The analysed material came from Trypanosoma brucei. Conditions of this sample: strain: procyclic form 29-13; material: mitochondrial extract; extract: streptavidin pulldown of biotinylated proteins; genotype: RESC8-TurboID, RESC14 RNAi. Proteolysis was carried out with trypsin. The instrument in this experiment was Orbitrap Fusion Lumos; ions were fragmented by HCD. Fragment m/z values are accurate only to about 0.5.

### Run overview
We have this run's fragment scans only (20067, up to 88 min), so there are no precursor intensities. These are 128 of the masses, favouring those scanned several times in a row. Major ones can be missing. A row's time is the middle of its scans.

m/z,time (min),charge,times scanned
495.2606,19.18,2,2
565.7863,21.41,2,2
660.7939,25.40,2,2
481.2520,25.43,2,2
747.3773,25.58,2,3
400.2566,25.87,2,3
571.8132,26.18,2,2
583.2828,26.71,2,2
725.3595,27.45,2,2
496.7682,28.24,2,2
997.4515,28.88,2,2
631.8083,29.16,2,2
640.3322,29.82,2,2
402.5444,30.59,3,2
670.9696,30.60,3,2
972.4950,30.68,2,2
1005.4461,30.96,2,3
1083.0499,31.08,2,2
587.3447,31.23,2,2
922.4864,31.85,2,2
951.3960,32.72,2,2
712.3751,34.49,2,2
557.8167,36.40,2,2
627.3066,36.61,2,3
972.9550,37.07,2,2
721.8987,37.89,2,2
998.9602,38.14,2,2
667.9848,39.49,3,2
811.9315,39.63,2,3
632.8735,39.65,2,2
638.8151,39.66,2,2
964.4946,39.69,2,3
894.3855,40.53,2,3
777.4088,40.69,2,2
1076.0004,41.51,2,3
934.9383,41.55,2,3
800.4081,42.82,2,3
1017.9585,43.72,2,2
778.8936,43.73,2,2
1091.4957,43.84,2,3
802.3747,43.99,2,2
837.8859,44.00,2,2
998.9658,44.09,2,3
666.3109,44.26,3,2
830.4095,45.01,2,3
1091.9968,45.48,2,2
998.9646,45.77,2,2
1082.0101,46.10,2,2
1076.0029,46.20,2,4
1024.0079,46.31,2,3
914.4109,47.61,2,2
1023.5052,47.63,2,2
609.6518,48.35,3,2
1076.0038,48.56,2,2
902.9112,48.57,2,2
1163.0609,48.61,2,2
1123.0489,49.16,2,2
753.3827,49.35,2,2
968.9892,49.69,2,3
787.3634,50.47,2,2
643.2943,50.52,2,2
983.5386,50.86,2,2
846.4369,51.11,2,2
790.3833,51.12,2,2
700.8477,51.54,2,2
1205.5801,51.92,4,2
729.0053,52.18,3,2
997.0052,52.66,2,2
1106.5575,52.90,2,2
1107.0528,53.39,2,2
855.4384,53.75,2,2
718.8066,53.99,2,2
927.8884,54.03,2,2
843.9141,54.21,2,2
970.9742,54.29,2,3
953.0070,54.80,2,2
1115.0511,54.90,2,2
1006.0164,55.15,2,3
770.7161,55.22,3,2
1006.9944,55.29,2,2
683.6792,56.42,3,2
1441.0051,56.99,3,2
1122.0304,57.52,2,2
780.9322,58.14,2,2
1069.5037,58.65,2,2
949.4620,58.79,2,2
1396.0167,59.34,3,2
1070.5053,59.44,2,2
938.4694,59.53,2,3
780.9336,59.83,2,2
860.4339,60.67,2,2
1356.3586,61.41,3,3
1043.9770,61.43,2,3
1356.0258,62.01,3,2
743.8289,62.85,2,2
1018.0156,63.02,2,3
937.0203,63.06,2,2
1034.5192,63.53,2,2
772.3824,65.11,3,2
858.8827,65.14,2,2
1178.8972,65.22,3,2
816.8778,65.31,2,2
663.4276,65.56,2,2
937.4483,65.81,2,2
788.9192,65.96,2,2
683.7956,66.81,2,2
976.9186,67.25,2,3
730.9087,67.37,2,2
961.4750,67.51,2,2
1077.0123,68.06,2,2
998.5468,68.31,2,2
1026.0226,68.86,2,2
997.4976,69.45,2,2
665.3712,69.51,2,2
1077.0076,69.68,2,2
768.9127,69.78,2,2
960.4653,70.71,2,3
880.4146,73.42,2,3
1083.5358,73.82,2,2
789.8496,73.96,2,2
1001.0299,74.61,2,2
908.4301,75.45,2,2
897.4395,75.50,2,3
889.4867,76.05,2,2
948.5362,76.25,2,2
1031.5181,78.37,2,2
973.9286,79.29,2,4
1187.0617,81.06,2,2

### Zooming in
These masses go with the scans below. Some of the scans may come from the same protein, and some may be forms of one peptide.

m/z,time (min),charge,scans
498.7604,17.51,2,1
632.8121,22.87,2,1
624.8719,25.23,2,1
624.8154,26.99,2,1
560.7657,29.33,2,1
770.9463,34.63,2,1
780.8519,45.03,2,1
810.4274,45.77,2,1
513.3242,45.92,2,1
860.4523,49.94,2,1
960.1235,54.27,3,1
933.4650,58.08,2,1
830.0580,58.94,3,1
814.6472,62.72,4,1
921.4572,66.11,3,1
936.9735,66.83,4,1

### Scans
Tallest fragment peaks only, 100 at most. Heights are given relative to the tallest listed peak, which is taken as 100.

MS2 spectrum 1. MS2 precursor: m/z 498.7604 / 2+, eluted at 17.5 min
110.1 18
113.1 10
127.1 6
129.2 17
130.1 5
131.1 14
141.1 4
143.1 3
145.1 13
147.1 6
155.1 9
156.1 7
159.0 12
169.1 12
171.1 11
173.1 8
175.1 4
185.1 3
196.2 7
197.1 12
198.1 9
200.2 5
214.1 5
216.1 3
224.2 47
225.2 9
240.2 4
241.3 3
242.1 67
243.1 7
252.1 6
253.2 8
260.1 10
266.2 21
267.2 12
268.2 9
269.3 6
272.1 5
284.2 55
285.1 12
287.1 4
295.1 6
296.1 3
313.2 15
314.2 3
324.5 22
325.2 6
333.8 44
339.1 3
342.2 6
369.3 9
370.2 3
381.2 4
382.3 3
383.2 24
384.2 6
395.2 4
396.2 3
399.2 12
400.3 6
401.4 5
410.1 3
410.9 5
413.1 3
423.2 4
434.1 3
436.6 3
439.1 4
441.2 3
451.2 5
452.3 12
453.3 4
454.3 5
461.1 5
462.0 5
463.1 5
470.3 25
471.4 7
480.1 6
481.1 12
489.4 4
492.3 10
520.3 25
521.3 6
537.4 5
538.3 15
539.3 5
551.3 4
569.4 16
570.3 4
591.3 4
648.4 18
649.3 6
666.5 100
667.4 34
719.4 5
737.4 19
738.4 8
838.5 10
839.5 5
Peak annotations:
m/z 147.1: y1
m/z 284.2: y2
m/z 399.2: y3
m/z 470.3: y4
m/z 569.4: y5
m/z 666.5: y6
m/z 333.8: y6++
m/z 737.4: y7
m/z 369.3: y7++
m/z 838.5: y8
m/z 159.0: b2
m/z 260.1: b3
m/z 129.2: y1-H2O
m/z 266.2: y2-H2O
m/z 381.2: y3-H2O
m/z 452.3: y4-H2O
m/z 551.3: y5-H2O
m/z 648.4: y6-H2O
m/z 719.4: y7-H2O
m/z 141.1: b2-H2O
m/z 242.1: b3-H2O
m/z 313.2: b4-H2O
m/z 131.1: a2
m/z 110.1: imm(H)
m/z 471.4: y4 M+1
m/z 667.4: y6 M+1
m/z 738.4: y7 M+1
m/z 839.5: y8 M+1
Match: ASTAPVADHK
Conf.: 99%
Not ruled out: n/a
Source protein: ATP synthase subunit beta, mitochondrial (Tb427.03.1380, Q9GPE9)

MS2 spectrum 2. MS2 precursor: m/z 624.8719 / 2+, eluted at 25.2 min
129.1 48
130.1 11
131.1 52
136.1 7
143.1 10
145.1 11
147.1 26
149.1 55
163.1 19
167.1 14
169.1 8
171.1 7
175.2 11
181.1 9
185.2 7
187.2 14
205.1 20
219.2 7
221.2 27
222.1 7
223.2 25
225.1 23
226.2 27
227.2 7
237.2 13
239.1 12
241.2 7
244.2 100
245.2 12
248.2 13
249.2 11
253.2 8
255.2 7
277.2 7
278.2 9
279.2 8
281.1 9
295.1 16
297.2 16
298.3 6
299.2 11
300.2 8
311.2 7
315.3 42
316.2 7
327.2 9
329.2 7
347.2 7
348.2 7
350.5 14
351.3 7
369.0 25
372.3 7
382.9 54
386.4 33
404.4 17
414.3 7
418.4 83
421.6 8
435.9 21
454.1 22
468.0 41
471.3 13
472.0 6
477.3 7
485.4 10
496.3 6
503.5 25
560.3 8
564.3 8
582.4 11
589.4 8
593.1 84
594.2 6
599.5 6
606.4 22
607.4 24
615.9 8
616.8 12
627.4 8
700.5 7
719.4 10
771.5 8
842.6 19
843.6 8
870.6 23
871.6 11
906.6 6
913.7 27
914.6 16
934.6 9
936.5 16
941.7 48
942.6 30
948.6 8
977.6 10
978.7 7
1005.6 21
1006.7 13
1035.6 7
Peak annotations:
m/z 147.1: y1
m/z 244.2: y2
m/z 315.3: y3
m/z 414.3: y4
m/z 485.4: y5
m/z 627.4: b5
m/z 382.9: b6++
m/z 418.4: b7++
m/z 934.6: b8
m/z 468.0: b8++
m/z 1005.6: b9
m/z 129.1: y1-H2O
m/z 226.2: y2-H2O
m/z 297.2: y3-H2O
m/z 253.2: b2-NH3
m/z 496.3: b4-H2O
m/z 599.5: a5
m/z 906.6: a8
m/z 615.9: precursor-H2O++
m/z 1006.7: b9 M+1
Match: LRM[Oxidation]PIHAVAPK
Conf.: 98%
Not ruled out: n/a
Source protein: ATP synthase subunit beta, mitochondrial (Tb427.03.1380, Q9GPE9)

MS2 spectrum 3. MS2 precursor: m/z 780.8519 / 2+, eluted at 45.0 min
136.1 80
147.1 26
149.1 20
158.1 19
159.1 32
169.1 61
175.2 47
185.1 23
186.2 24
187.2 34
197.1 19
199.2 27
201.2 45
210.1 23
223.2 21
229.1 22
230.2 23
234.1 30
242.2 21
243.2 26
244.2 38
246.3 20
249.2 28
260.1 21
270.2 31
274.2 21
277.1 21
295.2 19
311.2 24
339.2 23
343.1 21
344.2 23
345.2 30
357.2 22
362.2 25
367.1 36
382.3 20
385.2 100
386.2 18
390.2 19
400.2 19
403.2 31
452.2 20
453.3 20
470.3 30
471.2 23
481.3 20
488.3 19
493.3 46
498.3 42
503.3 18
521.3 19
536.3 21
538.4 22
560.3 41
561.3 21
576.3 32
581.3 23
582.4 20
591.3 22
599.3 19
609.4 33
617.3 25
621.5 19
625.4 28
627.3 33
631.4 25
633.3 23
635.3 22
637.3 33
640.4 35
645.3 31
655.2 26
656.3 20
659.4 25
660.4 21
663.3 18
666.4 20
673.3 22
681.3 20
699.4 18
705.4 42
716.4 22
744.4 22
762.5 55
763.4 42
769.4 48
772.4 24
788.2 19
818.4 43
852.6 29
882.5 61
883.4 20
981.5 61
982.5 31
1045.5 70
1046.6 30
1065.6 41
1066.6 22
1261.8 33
Peak annotations:
m/z 147.1: y1
m/z 234.1: y2
m/z 362.2: y3
m/z 493.3: y4
m/z 640.4: y5
m/z 769.4: y6
m/z 882.5: y7
m/z 1045.5: y8
m/z 637.3: y10++
m/z 716.4: y12++
m/z 187.2: b2
m/z 403.2: b4
m/z 344.2: y3-H2O
m/z 345.2: y3-NH3
m/z 169.1: b2-H2O
m/z 270.2: b3-H2O
m/z 498.3: b5-H2O
m/z 159.1: a2
m/z 260.1: a3
m/z 488.3: a5
m/z 385.2: b4-H2O or y6++
m/z 136.1: imm(Y)
m/z 883.4: y7 M+1
m/z 1046.6: y8 M+1
Match: EGTDLYLEM[Oxidation]MQSK
Conf.: 95%
Not ruled out: n/a
Source protein: ATP synthase subunit beta, mitochondrial (Tb427.03.1380, Q9GPE9)

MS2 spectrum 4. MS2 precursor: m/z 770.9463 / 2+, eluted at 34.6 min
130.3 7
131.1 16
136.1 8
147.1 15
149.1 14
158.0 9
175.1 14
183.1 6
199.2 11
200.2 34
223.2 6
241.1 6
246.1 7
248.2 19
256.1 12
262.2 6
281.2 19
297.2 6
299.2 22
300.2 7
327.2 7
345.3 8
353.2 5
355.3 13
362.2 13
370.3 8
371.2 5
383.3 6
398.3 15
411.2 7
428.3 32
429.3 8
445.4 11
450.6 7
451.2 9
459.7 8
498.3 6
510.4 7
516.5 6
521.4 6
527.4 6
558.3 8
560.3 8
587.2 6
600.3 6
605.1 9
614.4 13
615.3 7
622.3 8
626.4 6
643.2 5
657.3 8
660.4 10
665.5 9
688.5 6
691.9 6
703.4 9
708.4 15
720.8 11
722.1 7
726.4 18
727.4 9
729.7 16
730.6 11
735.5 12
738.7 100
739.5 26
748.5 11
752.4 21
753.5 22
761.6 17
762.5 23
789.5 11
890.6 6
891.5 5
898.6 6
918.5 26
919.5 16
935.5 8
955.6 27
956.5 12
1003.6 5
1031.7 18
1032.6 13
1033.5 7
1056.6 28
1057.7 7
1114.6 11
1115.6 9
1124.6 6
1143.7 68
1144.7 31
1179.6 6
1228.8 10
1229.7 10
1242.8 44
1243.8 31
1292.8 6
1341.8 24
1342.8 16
Peak annotations:
m/z 175.1: y1
m/z 428.3: y4
m/z 527.4: y5
m/z 614.4: y6
m/z 898.6: y9
m/z 955.6: y10
m/z 1056.6: y11
m/z 1143.7: y12
m/z 1242.8: y13
m/z 1341.8: y14
m/z 735.5: y15++
m/z 200.2: b2
m/z 299.2: b3
m/z 398.3: b4
m/z 411.2: y4-NH3
m/z 510.4: y5-NH3
m/z 183.1: b2-NH3
m/z 281.2: b3-H2O
m/z 626.4: b7-NH3
m/z 1292.8: b14-NH3
m/z 370.3: a4
m/z 429.3: y4 M+1
m/z 615.3: y6 M+1
m/z 956.5: y10 M+1
m/z 1057.7: y11 M+1
m/z 1144.7: y12 M+1
m/z 1243.8: y13 M+1
m/z 1342.8: y14 M+1
Match: AKVVSTGGNISVPVGR
Conf.: 99%
Not ruled out: n/a
Source protein: ATP synthase subunit beta, mitochondrial (Tb427.03.1380, Q9GPE9)

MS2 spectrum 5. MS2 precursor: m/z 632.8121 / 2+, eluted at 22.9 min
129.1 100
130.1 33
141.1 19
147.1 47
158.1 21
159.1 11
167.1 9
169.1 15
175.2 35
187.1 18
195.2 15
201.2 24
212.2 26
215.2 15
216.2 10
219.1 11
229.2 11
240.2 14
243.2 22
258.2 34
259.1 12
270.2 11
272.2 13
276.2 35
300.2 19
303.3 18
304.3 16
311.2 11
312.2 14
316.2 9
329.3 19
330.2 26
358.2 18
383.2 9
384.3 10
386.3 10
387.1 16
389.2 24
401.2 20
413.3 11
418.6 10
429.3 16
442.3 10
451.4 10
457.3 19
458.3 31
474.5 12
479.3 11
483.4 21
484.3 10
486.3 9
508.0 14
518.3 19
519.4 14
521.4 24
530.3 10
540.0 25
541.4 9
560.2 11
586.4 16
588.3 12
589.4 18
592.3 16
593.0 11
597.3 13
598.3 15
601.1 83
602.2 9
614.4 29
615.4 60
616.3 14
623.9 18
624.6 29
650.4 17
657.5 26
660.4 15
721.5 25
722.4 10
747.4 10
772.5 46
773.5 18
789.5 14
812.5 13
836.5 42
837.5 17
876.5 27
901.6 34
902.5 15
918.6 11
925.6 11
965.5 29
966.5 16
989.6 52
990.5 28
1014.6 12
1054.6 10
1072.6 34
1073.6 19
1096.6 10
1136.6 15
Peak annotations:
m/z 147.1: y1
m/z 389.2: y3
m/z 518.3: y4
m/z 589.4: y5
m/z 660.4: y6
m/z 789.5: y7
m/z 918.6: y8
m/z 989.6: y9
m/z 1136.6: y10
m/z 747.4: b7
m/z 876.5: b8
m/z 129.1: y1-H2O
m/z 258.2: b2-H2O
m/z 329.3: b3-H2O
m/z 330.2: b3-NH3
m/z 458.3: b4-H2O
m/z 588.3: b5-NH3
m/z 276.2: y2 or b2
m/z 623.9: precursor-H2O++
m/z 990.5: y9 M+1
Match: KM[Oxidation]AEEAAELEK
Conf.: 99%
Not ruled out: n/a
Source protein: ATP synthase subunit beta, mitochondrial (Tb427.03.1380, Q9GPE9)

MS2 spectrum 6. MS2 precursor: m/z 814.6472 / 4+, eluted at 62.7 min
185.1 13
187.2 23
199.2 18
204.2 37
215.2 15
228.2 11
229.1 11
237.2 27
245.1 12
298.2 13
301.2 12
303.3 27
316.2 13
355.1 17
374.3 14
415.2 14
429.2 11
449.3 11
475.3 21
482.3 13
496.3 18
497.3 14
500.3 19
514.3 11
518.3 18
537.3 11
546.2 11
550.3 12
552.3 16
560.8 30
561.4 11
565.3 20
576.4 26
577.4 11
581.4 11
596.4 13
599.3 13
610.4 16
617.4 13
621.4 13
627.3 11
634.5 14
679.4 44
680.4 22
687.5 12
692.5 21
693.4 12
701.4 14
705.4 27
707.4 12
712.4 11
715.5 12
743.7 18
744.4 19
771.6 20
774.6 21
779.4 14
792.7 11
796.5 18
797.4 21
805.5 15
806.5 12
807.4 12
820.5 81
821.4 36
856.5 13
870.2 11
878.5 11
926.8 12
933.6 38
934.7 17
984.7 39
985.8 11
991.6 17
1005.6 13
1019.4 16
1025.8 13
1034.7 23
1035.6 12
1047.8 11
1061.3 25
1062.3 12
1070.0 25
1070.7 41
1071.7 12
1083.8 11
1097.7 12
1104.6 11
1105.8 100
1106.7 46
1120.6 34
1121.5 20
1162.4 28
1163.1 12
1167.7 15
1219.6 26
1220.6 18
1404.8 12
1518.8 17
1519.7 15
Peak annotations:
m/z 204.2: y2
m/z 303.3: y3
m/z 374.3: y4
m/z 475.3: y5
m/z 576.4: y6
m/z 705.4: y7
m/z 820.5: y8
m/z 933.6: y9
m/z 1404.8: y14
m/z 771.6: y15++
m/z 1019.4: y20++
m/z 565.3: b4
m/z 679.4: b5
m/z 1005.6: b8
m/z 1120.6: b9
m/z 560.8: b9++
m/z 1219.6: b10
m/z 610.4: b10++
m/z 1518.8: b13
m/z 1034.7: b18++
m/z 1070.0: b19++
m/z 1105.8: b20++
m/z 187.2: y2-NH3
m/z 237.2: a2
m/z 577.4: y6 M+1
m/z 680.4: b5 M+1
m/z 821.4: y8 M+1
m/z 934.7: y9 M+1
m/z 1121.5: b9 M+1
m/z 1220.6: b10 M+1
m/z 1519.7: b13 M+1
Match: TYYHNPNDDVLADPVHDTAALIDETTAVGK
Conf.: 99%
Not ruled out: n/a
Source protein: Phosphodiesterase (Tb09.160.3590, Q38F46)

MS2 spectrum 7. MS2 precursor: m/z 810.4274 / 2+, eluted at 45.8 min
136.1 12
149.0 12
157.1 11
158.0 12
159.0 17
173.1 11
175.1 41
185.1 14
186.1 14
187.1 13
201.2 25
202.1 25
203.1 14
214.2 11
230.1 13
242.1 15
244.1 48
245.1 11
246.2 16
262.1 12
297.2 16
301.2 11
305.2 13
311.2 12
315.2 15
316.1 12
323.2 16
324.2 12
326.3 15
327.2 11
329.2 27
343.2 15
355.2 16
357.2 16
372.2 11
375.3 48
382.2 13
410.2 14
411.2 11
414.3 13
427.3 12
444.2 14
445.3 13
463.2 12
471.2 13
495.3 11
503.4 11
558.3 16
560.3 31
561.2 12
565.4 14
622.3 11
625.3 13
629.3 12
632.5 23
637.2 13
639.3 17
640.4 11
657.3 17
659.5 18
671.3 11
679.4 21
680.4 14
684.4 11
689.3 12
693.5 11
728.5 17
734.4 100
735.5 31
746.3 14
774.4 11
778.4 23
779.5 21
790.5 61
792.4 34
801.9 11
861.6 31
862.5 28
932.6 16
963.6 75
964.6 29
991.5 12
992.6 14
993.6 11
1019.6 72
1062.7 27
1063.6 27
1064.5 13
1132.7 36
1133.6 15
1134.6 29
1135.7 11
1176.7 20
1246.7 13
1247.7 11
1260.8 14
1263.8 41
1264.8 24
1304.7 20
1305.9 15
Peak annotations:
m/z 175.1: y1
m/z 262.1: y2
m/z 375.3: y3
m/z 734.4: y6
m/z 862.5: y7
m/z 963.6: y8
m/z 1062.7: y9
m/z 1176.7: y10
m/z 1263.8: y11
m/z 632.5: y11++
m/z 244.1: b3
m/z 357.2: b4
m/z 444.2: b5
m/z 558.3: b6
m/z 657.3: b7
m/z 157.1: y1-H2O
m/z 1246.7: y11-NH3
m/z 329.2: a4
m/z 735.5: y6 M+1
m/z 964.6: y8 M+1
m/z 1247.7: y11-NH3 M+1
m/z 1264.8: y11 M+1
Match: AGDISNVTKPFDISR
Conf.: 99%
Not ruled out: n/a
Source protein: Phosphodiesterase (Tb09.160.3590, Q38F46)

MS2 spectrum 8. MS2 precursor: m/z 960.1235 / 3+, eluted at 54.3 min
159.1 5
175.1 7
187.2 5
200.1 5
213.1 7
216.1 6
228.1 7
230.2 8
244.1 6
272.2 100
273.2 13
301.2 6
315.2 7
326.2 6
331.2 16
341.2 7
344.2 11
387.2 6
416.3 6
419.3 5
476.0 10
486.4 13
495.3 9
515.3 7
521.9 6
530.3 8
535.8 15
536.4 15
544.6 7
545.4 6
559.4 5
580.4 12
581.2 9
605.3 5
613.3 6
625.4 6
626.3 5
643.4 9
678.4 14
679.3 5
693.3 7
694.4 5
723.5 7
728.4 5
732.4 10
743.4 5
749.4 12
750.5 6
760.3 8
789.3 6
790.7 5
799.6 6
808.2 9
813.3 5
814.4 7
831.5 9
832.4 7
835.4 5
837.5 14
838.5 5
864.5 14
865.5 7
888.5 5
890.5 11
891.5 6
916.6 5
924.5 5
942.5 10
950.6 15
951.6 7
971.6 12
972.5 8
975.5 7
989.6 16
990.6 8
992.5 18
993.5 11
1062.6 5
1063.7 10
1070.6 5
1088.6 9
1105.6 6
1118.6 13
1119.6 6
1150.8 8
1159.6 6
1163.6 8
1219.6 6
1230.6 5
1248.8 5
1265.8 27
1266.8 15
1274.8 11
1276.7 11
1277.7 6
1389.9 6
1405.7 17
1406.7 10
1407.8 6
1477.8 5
Peak annotations:
m/z 272.2: y2
m/z 515.3: y4
m/z 678.4: y5
m/z 749.4: y6
m/z 864.5: y7
m/z 992.5: y8
m/z 1105.6: y9
m/z 1219.6: y10
m/z 1405.7: y12
m/z 760.3: b7
m/z 831.5: b8
m/z 888.5: b9
m/z 989.6: b10
m/z 495.3: b10++
m/z 1088.6: b11
m/z 1159.6: b12
m/z 580.4: b12++
m/z 1230.6: b13
m/z 975.5: y8-NH3
m/z 743.4: b7-NH3
m/z 971.6: b10-H2O
m/z 1070.6: b11-H2O
m/z 732.4: y6-NH3 or a7
m/z 679.3: y5 M+1
m/z 750.5: y6 M+1
m/z 865.5: y7 M+1
m/z 990.6: b10 M+1
m/z 993.5: y8 M+1
m/z 1406.7: y12 M+1
Match: FPC[Carbamidomethyl]GQGIAGTVAASGVGENIQDAYQDPR
Conf.: 99%
Not ruled out: n/a
Source protein: Phosphodiesterase (Tb09.160.3590, Q38F46)

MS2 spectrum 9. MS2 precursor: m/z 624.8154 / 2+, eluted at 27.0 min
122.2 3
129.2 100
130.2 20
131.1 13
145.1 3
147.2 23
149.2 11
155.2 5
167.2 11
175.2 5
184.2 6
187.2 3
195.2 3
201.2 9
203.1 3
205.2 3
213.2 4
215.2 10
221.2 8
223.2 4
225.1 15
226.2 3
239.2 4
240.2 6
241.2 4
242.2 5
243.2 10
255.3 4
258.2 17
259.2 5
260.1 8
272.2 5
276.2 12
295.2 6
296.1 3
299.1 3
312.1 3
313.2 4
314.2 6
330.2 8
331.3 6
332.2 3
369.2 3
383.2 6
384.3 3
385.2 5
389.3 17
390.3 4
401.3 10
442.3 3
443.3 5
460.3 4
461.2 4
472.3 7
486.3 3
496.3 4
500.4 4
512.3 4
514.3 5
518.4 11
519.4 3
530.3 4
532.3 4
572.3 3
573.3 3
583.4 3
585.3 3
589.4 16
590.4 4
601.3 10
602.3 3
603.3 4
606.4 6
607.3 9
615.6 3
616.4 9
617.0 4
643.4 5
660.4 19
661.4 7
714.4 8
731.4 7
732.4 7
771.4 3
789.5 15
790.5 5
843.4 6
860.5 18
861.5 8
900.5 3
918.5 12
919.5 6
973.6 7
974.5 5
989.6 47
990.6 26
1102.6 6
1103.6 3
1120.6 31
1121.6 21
Against scan 5, the neutral mass is about 15.99 Da lighter. Recurring here: that scan's y1, y3, y4, y7, y8 and y9. Moved by the same mass: that scan's b7 to 731.4, b8 to 860.5, y10 to 1120.6.
Peak annotations:
m/z 147.2: y1
m/z 276.2: y2
m/z 389.3: y3
m/z 518.4: y4
m/z 789.5: y7
m/z 918.5: y8
m/z 989.6: y9
m/z 1120.6: y10
m/z 260.1: b2
m/z 460.3: b4
m/z 731.4: b7
m/z 860.5: b8
m/z 973.6: b9
m/z 129.2: y1-H2O
m/z 258.2: y2-H2O
m/z 500.4: y4-H2O
m/z 771.4: y7-H2O
m/z 900.5: y8-H2O
m/z 242.2: b2-H2O
m/z 243.2: b2-NH3
m/z 313.2: b3-H2O
m/z 314.2: b3-NH3
m/z 442.3: b4-H2O
m/z 443.3: b4-NH3
m/z 714.4: b7-NH3
m/z 843.4: b8-NH3
m/z 589.4: y5 or b5
m/z 660.4: y6 or b6
m/z 390.3: y3 M+1
m/z 519.4: y4 M+1
m/z 790.5: y7 M+1
m/z 861.5: b8 M+1
m/z 919.5: y8 M+1
m/z 974.5: b9 M+1
m/z 990.6: y9 M+1
m/z 1121.6: y10 M+1
Match: KMAEEAAELEK
Conf.: 99%
Not ruled out: n/a
Source protein: ATP synthase subunit beta, mitochondrial (Tb427.03.1380, Q9GPE9)

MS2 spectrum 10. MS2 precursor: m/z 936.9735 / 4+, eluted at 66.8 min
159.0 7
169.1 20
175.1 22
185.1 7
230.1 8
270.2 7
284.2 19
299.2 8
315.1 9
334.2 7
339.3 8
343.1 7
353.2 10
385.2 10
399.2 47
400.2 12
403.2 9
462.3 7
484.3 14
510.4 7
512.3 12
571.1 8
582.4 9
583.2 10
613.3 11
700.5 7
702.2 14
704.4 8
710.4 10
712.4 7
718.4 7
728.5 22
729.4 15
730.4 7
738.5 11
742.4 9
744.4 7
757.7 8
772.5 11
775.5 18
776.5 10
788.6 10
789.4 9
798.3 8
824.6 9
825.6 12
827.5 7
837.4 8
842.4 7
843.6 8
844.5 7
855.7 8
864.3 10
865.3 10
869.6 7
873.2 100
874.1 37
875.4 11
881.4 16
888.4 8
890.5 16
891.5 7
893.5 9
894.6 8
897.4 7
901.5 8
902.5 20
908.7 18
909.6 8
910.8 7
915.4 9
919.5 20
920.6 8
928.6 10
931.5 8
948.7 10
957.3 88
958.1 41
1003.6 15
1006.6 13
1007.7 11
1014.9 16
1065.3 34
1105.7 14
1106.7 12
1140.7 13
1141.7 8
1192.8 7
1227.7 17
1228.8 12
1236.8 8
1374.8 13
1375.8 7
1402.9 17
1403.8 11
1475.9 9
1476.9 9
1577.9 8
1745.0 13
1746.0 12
Peak annotations:
m/z 175.1: y1
m/z 403.2: y3
m/z 704.4: y6
m/z 775.5: y7
m/z 890.5: y8
m/z 1003.6: y9
m/z 1140.7: y10
m/z 571.1: y10++
m/z 1227.7: y11
m/z 1374.8: y12
m/z 1475.9: y13
m/z 738.5: y13++
m/z 824.6: y15++
m/z 1745.0: y16
m/z 873.2: y16++
m/z 957.3: y18++
m/z 1014.9: y19++
m/z 1065.3: y20++
m/z 1236.8: y23++
m/z 744.4: b8
m/z 843.6: b9
m/z 1006.6: b10
m/z 1105.7: b11
m/z 825.6: b9-H2O
m/z 1476.9: b29-H2O++
m/z 776.5: y7 M+1
m/z 891.5: y8 M+1
m/z 1141.7: y10 M+1
m/z 1228.8: y11 M+1
m/z 1375.8: y12 M+1
m/z 1746.0: y16 M+1
Match: GSITSVQAVYVPADDITDPAPATTFSHLDATTVLDR
Conf.: 99%
Not ruled out: n/a
Source protein: ATP synthase subunit beta, mitochondrial (Tb427.03.1380, Q9GPE9)

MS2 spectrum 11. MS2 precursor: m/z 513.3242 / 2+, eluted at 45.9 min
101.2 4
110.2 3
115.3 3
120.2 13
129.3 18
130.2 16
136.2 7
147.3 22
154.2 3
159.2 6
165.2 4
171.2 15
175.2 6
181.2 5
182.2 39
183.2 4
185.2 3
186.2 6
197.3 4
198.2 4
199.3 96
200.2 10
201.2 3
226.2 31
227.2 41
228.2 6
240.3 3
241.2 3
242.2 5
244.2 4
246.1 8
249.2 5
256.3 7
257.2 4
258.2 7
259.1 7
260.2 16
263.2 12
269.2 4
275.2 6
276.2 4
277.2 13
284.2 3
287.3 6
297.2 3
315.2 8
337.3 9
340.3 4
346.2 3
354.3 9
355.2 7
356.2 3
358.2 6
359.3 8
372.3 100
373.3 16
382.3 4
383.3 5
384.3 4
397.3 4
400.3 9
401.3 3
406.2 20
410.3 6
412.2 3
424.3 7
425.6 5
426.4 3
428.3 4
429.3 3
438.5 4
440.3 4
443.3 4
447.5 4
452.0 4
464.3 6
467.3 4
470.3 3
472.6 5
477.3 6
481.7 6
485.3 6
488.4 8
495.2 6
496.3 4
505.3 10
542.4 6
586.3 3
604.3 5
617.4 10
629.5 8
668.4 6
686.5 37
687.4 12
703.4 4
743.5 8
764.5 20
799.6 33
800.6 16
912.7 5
Peak annotations:
m/z 147.3: y1
m/z 275.2: y2
m/z 372.3: y3
m/z 485.3: y4
m/z 542.4: y5
m/z 629.5: y6
m/z 686.5: y7
m/z 799.6: y8
m/z 400.3: y8++
m/z 912.7: y9
m/z 227.2: b2
m/z 340.3: b3
m/z 397.3: b4
m/z 129.3: y1-H2O
m/z 258.2: y2-NH3
m/z 354.3: y3-H2O
m/z 199.3: a2
m/z 373.3: y3 M+1
m/z 687.4: y7 M+1
m/z 800.6: y8 M+1
Match: LLLGSGLPQK
Conf.: 99%
Not ruled out: n/a
Source protein: Phosphodiesterase (Tb09.160.3590, Q38F46)

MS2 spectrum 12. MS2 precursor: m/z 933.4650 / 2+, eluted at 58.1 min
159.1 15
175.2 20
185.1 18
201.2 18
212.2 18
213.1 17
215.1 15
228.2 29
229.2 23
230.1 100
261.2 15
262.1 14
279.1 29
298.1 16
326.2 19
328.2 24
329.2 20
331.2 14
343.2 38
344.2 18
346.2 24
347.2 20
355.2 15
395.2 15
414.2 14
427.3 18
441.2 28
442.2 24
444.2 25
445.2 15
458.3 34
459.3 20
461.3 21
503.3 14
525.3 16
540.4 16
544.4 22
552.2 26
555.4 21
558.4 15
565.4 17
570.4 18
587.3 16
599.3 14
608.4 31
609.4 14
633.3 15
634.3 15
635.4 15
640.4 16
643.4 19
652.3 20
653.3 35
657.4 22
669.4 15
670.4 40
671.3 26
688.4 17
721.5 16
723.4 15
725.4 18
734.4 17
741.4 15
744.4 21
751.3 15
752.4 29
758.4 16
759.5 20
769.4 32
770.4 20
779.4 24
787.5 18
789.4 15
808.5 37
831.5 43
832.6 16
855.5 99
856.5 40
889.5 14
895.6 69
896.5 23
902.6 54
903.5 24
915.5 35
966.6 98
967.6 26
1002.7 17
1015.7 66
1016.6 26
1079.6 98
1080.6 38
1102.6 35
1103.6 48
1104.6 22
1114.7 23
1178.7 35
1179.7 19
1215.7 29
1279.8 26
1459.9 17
Peak annotations:
m/z 461.3: y4
m/z 608.4: y5
m/z 721.5: y6
m/z 808.5: y7
m/z 895.6: y8
m/z 966.6: y9
m/z 1079.6: y10
m/z 540.4: y10++
m/z 1178.7: y11
m/z 1279.8: y12
m/z 230.1: b2
m/z 343.2: b3
m/z 458.3: b4
m/z 587.3: b5
m/z 688.4: b6
m/z 787.5: b7
m/z 228.2: y2-H2O
m/z 212.2: b2-H2O
m/z 326.2: b3-NH3
m/z 441.2: b4-NH3
m/z 570.4: b5-NH3
m/z 670.4: b6-H2O
m/z 769.4: b7-H2O
m/z 759.5: a7
m/z 609.4: y5 M+1
m/z 896.5: y8 M+1
m/z 967.6: y9 M+1
m/z 1080.6: y10 M+1
m/z 1179.7: y11 M+1
Match: DNLDETVLASSIM[Oxidation]NTVK
Conf.: 99%
Not ruled out: n/a
Source protein: Phosphodiesterase (Tb09.160.3590, Q38F46)

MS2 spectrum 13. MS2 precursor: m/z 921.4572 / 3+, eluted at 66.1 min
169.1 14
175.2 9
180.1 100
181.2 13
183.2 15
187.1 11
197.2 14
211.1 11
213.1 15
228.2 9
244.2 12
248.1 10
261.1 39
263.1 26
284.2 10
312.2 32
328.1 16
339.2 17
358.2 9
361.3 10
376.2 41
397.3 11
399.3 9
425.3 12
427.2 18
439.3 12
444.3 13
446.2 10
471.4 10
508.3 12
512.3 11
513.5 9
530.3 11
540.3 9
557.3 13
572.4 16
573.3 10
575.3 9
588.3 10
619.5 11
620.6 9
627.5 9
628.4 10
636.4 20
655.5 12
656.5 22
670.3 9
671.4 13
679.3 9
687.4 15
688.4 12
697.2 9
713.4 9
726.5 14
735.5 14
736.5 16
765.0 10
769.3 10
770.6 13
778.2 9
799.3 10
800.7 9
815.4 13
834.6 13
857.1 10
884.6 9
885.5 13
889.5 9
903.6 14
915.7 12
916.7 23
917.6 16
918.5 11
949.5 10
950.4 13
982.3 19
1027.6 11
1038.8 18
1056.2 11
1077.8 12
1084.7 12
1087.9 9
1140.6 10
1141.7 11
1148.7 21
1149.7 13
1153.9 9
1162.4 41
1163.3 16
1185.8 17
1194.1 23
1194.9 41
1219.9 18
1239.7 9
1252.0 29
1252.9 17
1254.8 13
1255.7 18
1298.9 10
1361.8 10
Peak annotations:
m/z 248.1: y2
m/z 361.3: y3
m/z 508.3: y4
m/z 636.4: y5
m/z 735.5: y6
m/z 834.6: y7
m/z 949.5: y8
m/z 1148.7: y10
m/z 1361.8: y12
m/z 982.3: y17++
m/z 1038.8: y18++
m/z 1194.1: y21++
m/z 1252.0: y22++
m/z 261.1: b2
m/z 376.2: b3
m/z 588.3: b5
m/z 687.4: b6
m/z 358.2: b3-H2O
m/z 915.7: precursor-H2O+++
m/z 1149.7: y10 M+1
Match: IM[Oxidation]DPDVISVDHYNVAQDVVQM[Oxidation]LTK
Conf.: 99%
Not ruled out: n/a
Source protein: ATP synthase subunit beta, mitochondrial (Tb427.03.1380, Q9GPE9)

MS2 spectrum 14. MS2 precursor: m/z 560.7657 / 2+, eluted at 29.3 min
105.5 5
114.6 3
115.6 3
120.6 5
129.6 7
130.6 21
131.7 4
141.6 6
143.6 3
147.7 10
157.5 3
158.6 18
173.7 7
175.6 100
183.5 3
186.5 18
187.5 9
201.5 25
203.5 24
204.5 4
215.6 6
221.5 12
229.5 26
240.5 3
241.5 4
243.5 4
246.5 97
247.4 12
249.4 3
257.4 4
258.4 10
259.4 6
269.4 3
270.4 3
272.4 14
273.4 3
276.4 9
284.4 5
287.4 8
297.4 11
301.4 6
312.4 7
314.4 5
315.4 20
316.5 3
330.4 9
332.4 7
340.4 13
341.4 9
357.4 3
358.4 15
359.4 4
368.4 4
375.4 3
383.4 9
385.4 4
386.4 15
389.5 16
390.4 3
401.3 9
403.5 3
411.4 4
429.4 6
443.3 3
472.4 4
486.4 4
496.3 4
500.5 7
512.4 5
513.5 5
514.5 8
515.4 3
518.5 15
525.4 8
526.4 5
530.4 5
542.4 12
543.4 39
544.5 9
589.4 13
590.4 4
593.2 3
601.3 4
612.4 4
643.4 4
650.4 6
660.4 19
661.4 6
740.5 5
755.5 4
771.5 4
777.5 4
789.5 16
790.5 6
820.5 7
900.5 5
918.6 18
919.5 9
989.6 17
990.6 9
Against scan 9, this peptide measures about 128.10 Da lighter. Shared peaks include scan 9's y3, y4, y7, y8 and y9. Moved by the same mass: that scan's b4 to 332.4 (b3 here).
Peak annotations:
m/z 389.5: y3
m/z 518.5: y4
m/z 589.4: y5
m/z 660.4: y6
m/z 789.5: y7
m/z 918.6: y8
m/z 989.6: y9
m/z 332.4: b3
m/z 643.4: y6-NH3
m/z 771.5: y7-H2O
m/z 900.5: y8-H2O
m/z 443.3: b4-H2O
m/z 390.4: y3 M+1
m/z 590.4: y5 M+1
m/z 661.4: y6 M+1
m/z 790.5: y7 M+1
m/z 919.5: y8 M+1
m/z 990.6: y9 M+1
Match: MAEEAAELEK
Conf.: 99%
Not ruled out: n/a
Source protein: ATP synthase subunit beta, mitochondrial (Tb427.03.1380, Q9GPE9)

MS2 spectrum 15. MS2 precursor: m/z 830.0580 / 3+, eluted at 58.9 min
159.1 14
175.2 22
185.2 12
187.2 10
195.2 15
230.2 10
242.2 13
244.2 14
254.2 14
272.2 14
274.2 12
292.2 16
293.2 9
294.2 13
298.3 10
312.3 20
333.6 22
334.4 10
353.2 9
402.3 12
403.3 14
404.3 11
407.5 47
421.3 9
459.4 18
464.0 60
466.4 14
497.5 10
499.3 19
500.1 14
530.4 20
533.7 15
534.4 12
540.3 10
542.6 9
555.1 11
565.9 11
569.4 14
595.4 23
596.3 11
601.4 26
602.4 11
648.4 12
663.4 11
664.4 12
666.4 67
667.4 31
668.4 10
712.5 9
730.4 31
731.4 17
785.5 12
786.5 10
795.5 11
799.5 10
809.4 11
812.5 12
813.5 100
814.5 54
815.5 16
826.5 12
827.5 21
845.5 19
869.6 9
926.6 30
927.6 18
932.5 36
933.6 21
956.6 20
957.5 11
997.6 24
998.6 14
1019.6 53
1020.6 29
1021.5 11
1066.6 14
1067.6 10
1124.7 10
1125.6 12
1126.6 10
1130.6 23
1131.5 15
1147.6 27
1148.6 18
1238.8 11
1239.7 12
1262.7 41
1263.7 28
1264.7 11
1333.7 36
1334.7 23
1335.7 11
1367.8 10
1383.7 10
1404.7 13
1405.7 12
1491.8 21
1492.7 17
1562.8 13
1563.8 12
Peak annotations:
m/z 175.2: y1
m/z 312.3: y2
m/z 459.4: y3
m/z 230.2: y3++
m/z 530.4: y4
m/z 601.4: y5
m/z 730.4: y6
m/z 845.5: y7
m/z 932.5: y8
m/z 1019.6: y9
m/z 1147.6: y10
m/z 1262.7: y11
m/z 1333.7: y12
m/z 1404.7: y13
m/z 1491.8: y14
m/z 1562.8: y15
m/z 195.2: b2
m/z 353.2: b4
m/z 466.4: b5
m/z 595.4: b6
m/z 298.3: b6++
m/z 666.4: b7
m/z 813.5: b8
m/z 407.5: b8++
m/z 926.6: b9
m/z 464.0: b9++
m/z 997.6: b10
m/z 499.3: b10++
m/z 294.2: y2-H2O
m/z 712.5: y6-H2O
m/z 827.5: y7-H2O
m/z 1130.6: y10-NH3
m/z 648.4: b7-H2O
m/z 795.5: b8-H2O
m/z 1066.6: b11-H2O
m/z 569.4: b12-H2O++
m/z 254.2: a3
m/z 785.5: a8
m/z 596.3: b6 M+1
m/z 602.4: y5 M+1
m/z 731.4: y6 M+1
m/z 814.5: b8 M+1
m/z 927.6: b9 M+1
m/z 933.6: y8 M+1
m/z 998.6: b10 M+1
m/z 1020.6: y9 M+1
m/z 1067.6: b11-H2O M+1
m/z 1131.5: y10-NH3 M+1
m/z 1148.6: y10 M+1
m/z 1263.7: y11 M+1
m/z 1334.7: y12 M+1
m/z 1405.7: y13 M+1
m/z 1492.7: y14 M+1
m/z 1563.8: y15 M+1
Match: HGSALEAFLASAADQSSDEAAFHR
Conf.: 99%
Not ruled out: n/a
Source protein: Phosphodiesterase (Tb09.160.3590, Q38F46)

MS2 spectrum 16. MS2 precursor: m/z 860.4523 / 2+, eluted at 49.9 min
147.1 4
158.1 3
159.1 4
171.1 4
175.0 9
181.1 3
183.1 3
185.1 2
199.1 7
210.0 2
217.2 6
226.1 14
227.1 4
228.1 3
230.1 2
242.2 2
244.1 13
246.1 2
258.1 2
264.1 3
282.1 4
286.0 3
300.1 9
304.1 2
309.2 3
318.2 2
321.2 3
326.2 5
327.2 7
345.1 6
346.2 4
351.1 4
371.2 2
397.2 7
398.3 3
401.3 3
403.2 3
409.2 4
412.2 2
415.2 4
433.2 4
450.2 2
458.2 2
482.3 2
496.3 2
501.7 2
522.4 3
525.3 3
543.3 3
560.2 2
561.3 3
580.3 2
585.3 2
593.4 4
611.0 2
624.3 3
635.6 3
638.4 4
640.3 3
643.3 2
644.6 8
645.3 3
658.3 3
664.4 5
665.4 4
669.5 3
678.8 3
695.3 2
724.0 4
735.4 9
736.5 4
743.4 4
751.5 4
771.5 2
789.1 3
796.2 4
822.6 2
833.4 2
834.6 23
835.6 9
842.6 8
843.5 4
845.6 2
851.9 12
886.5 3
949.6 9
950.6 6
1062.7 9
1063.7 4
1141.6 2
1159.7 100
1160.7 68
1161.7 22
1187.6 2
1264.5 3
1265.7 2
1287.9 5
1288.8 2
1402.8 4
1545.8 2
Peak annotations:
m/z 175.0: y1
m/z 409.2: y3
m/z 522.4: y4
m/z 593.4: y5
m/z 664.4: y6
m/z 735.4: y7
m/z 834.6: y8
m/z 949.6: y9
m/z 1062.7: y10
m/z 1159.7: y11
m/z 1287.9: y12
m/z 644.6: y12++
m/z 1402.8: y13
m/z 217.2: b2
m/z 318.2: b3
m/z 433.2: b4
m/z 561.3: b5
m/z 658.3: b6
m/z 771.5: b7
m/z 886.5: b8
m/z 1545.8: b15
m/z 1141.6: y11-H2O
m/z 199.1: b2-H2O
m/z 300.1: b3-H2O
m/z 415.2: b4-H2O
m/z 543.3: b5-H2O
m/z 640.3: b6-H2O
m/z 736.5: y7 M+1
m/z 835.6: y8 M+1
m/z 950.6: y9 M+1
m/z 1063.7: y10 M+1
m/z 1160.7: y11 M+1
m/z 1288.8: y12 M+1
Match: ESTDKPLDVAAAIAYR
Conf.: 90%
Not ruled out: n/a

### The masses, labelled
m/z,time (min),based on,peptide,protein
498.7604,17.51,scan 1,ASTAPVADHK,Tb427.03.1380
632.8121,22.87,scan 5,KM[Oxidation]AEEAAELEK,Tb427.03.1380
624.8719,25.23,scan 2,LRM[Oxidation]PIHAVAPK,Tb427.03.1380
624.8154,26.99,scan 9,KMAEEAAELEK,Tb427.03.1380
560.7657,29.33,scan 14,MAEEAAELEK,Tb427.03.1380
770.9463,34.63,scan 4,AKVVSTGGNISVPVGR,Tb427.03.1380
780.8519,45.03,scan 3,EGTDLYLEM[Oxidation]MQSK,Tb427.03.1380
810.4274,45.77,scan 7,AGDISNVTKPFDISR,Phosphodiesterase (Q38F46)
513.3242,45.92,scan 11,LLLGSGLPQK,Phosphodiesterase (Q38F46)
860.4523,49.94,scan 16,ESTDKPLDVAAAIAYR,-
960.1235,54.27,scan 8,FPC[Carbamidomethyl]GQGIAGTVAASGVGENIQDAYQDPR,Phosphodiesterase (Q38F46)
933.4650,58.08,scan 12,DNLDETVLASSIM[Oxidation]NTVK,Phosphodiesterase (Q38F46)
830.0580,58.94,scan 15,HGSALEAFLASAADQSSDEAAFHR,Phosphodiesterase (Q38F46)
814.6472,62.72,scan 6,TYYHNPNDDVLADPVHDTAALIDETTAVGK,Phosphodiesterase (Q38F46)
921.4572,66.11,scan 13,IM[Oxidation]DPDVISVDHYNVAQDVVQM[Oxidation]LTK,Tb427.03.1380
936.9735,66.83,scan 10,GSITSVQAVYVPADDITDPAPATTFSHLDATTVLDR,Tb427.03.1380

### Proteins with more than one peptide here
- Scans 1, 2, 3, 4, 5, 9, 10, 13 and 14: 8 peptides of ATP synthase subunit beta, mitochondrial (Tb427.03.1380, Q9GPE9). These scans cover residues 22-31, 100-115, 139-149, 219-231, 328-363, 383-406 and 498-508 of its 519 residues.
- Scans 6, 7, 8, 11, 12 and 15: 6 peptides of Phosphodiesterase (Tb09.160.3590, Q38F46). These scans cover residues 119-148, 231-247, 455-482, 635-644, 788-811 and 820-834 of its 930 residues.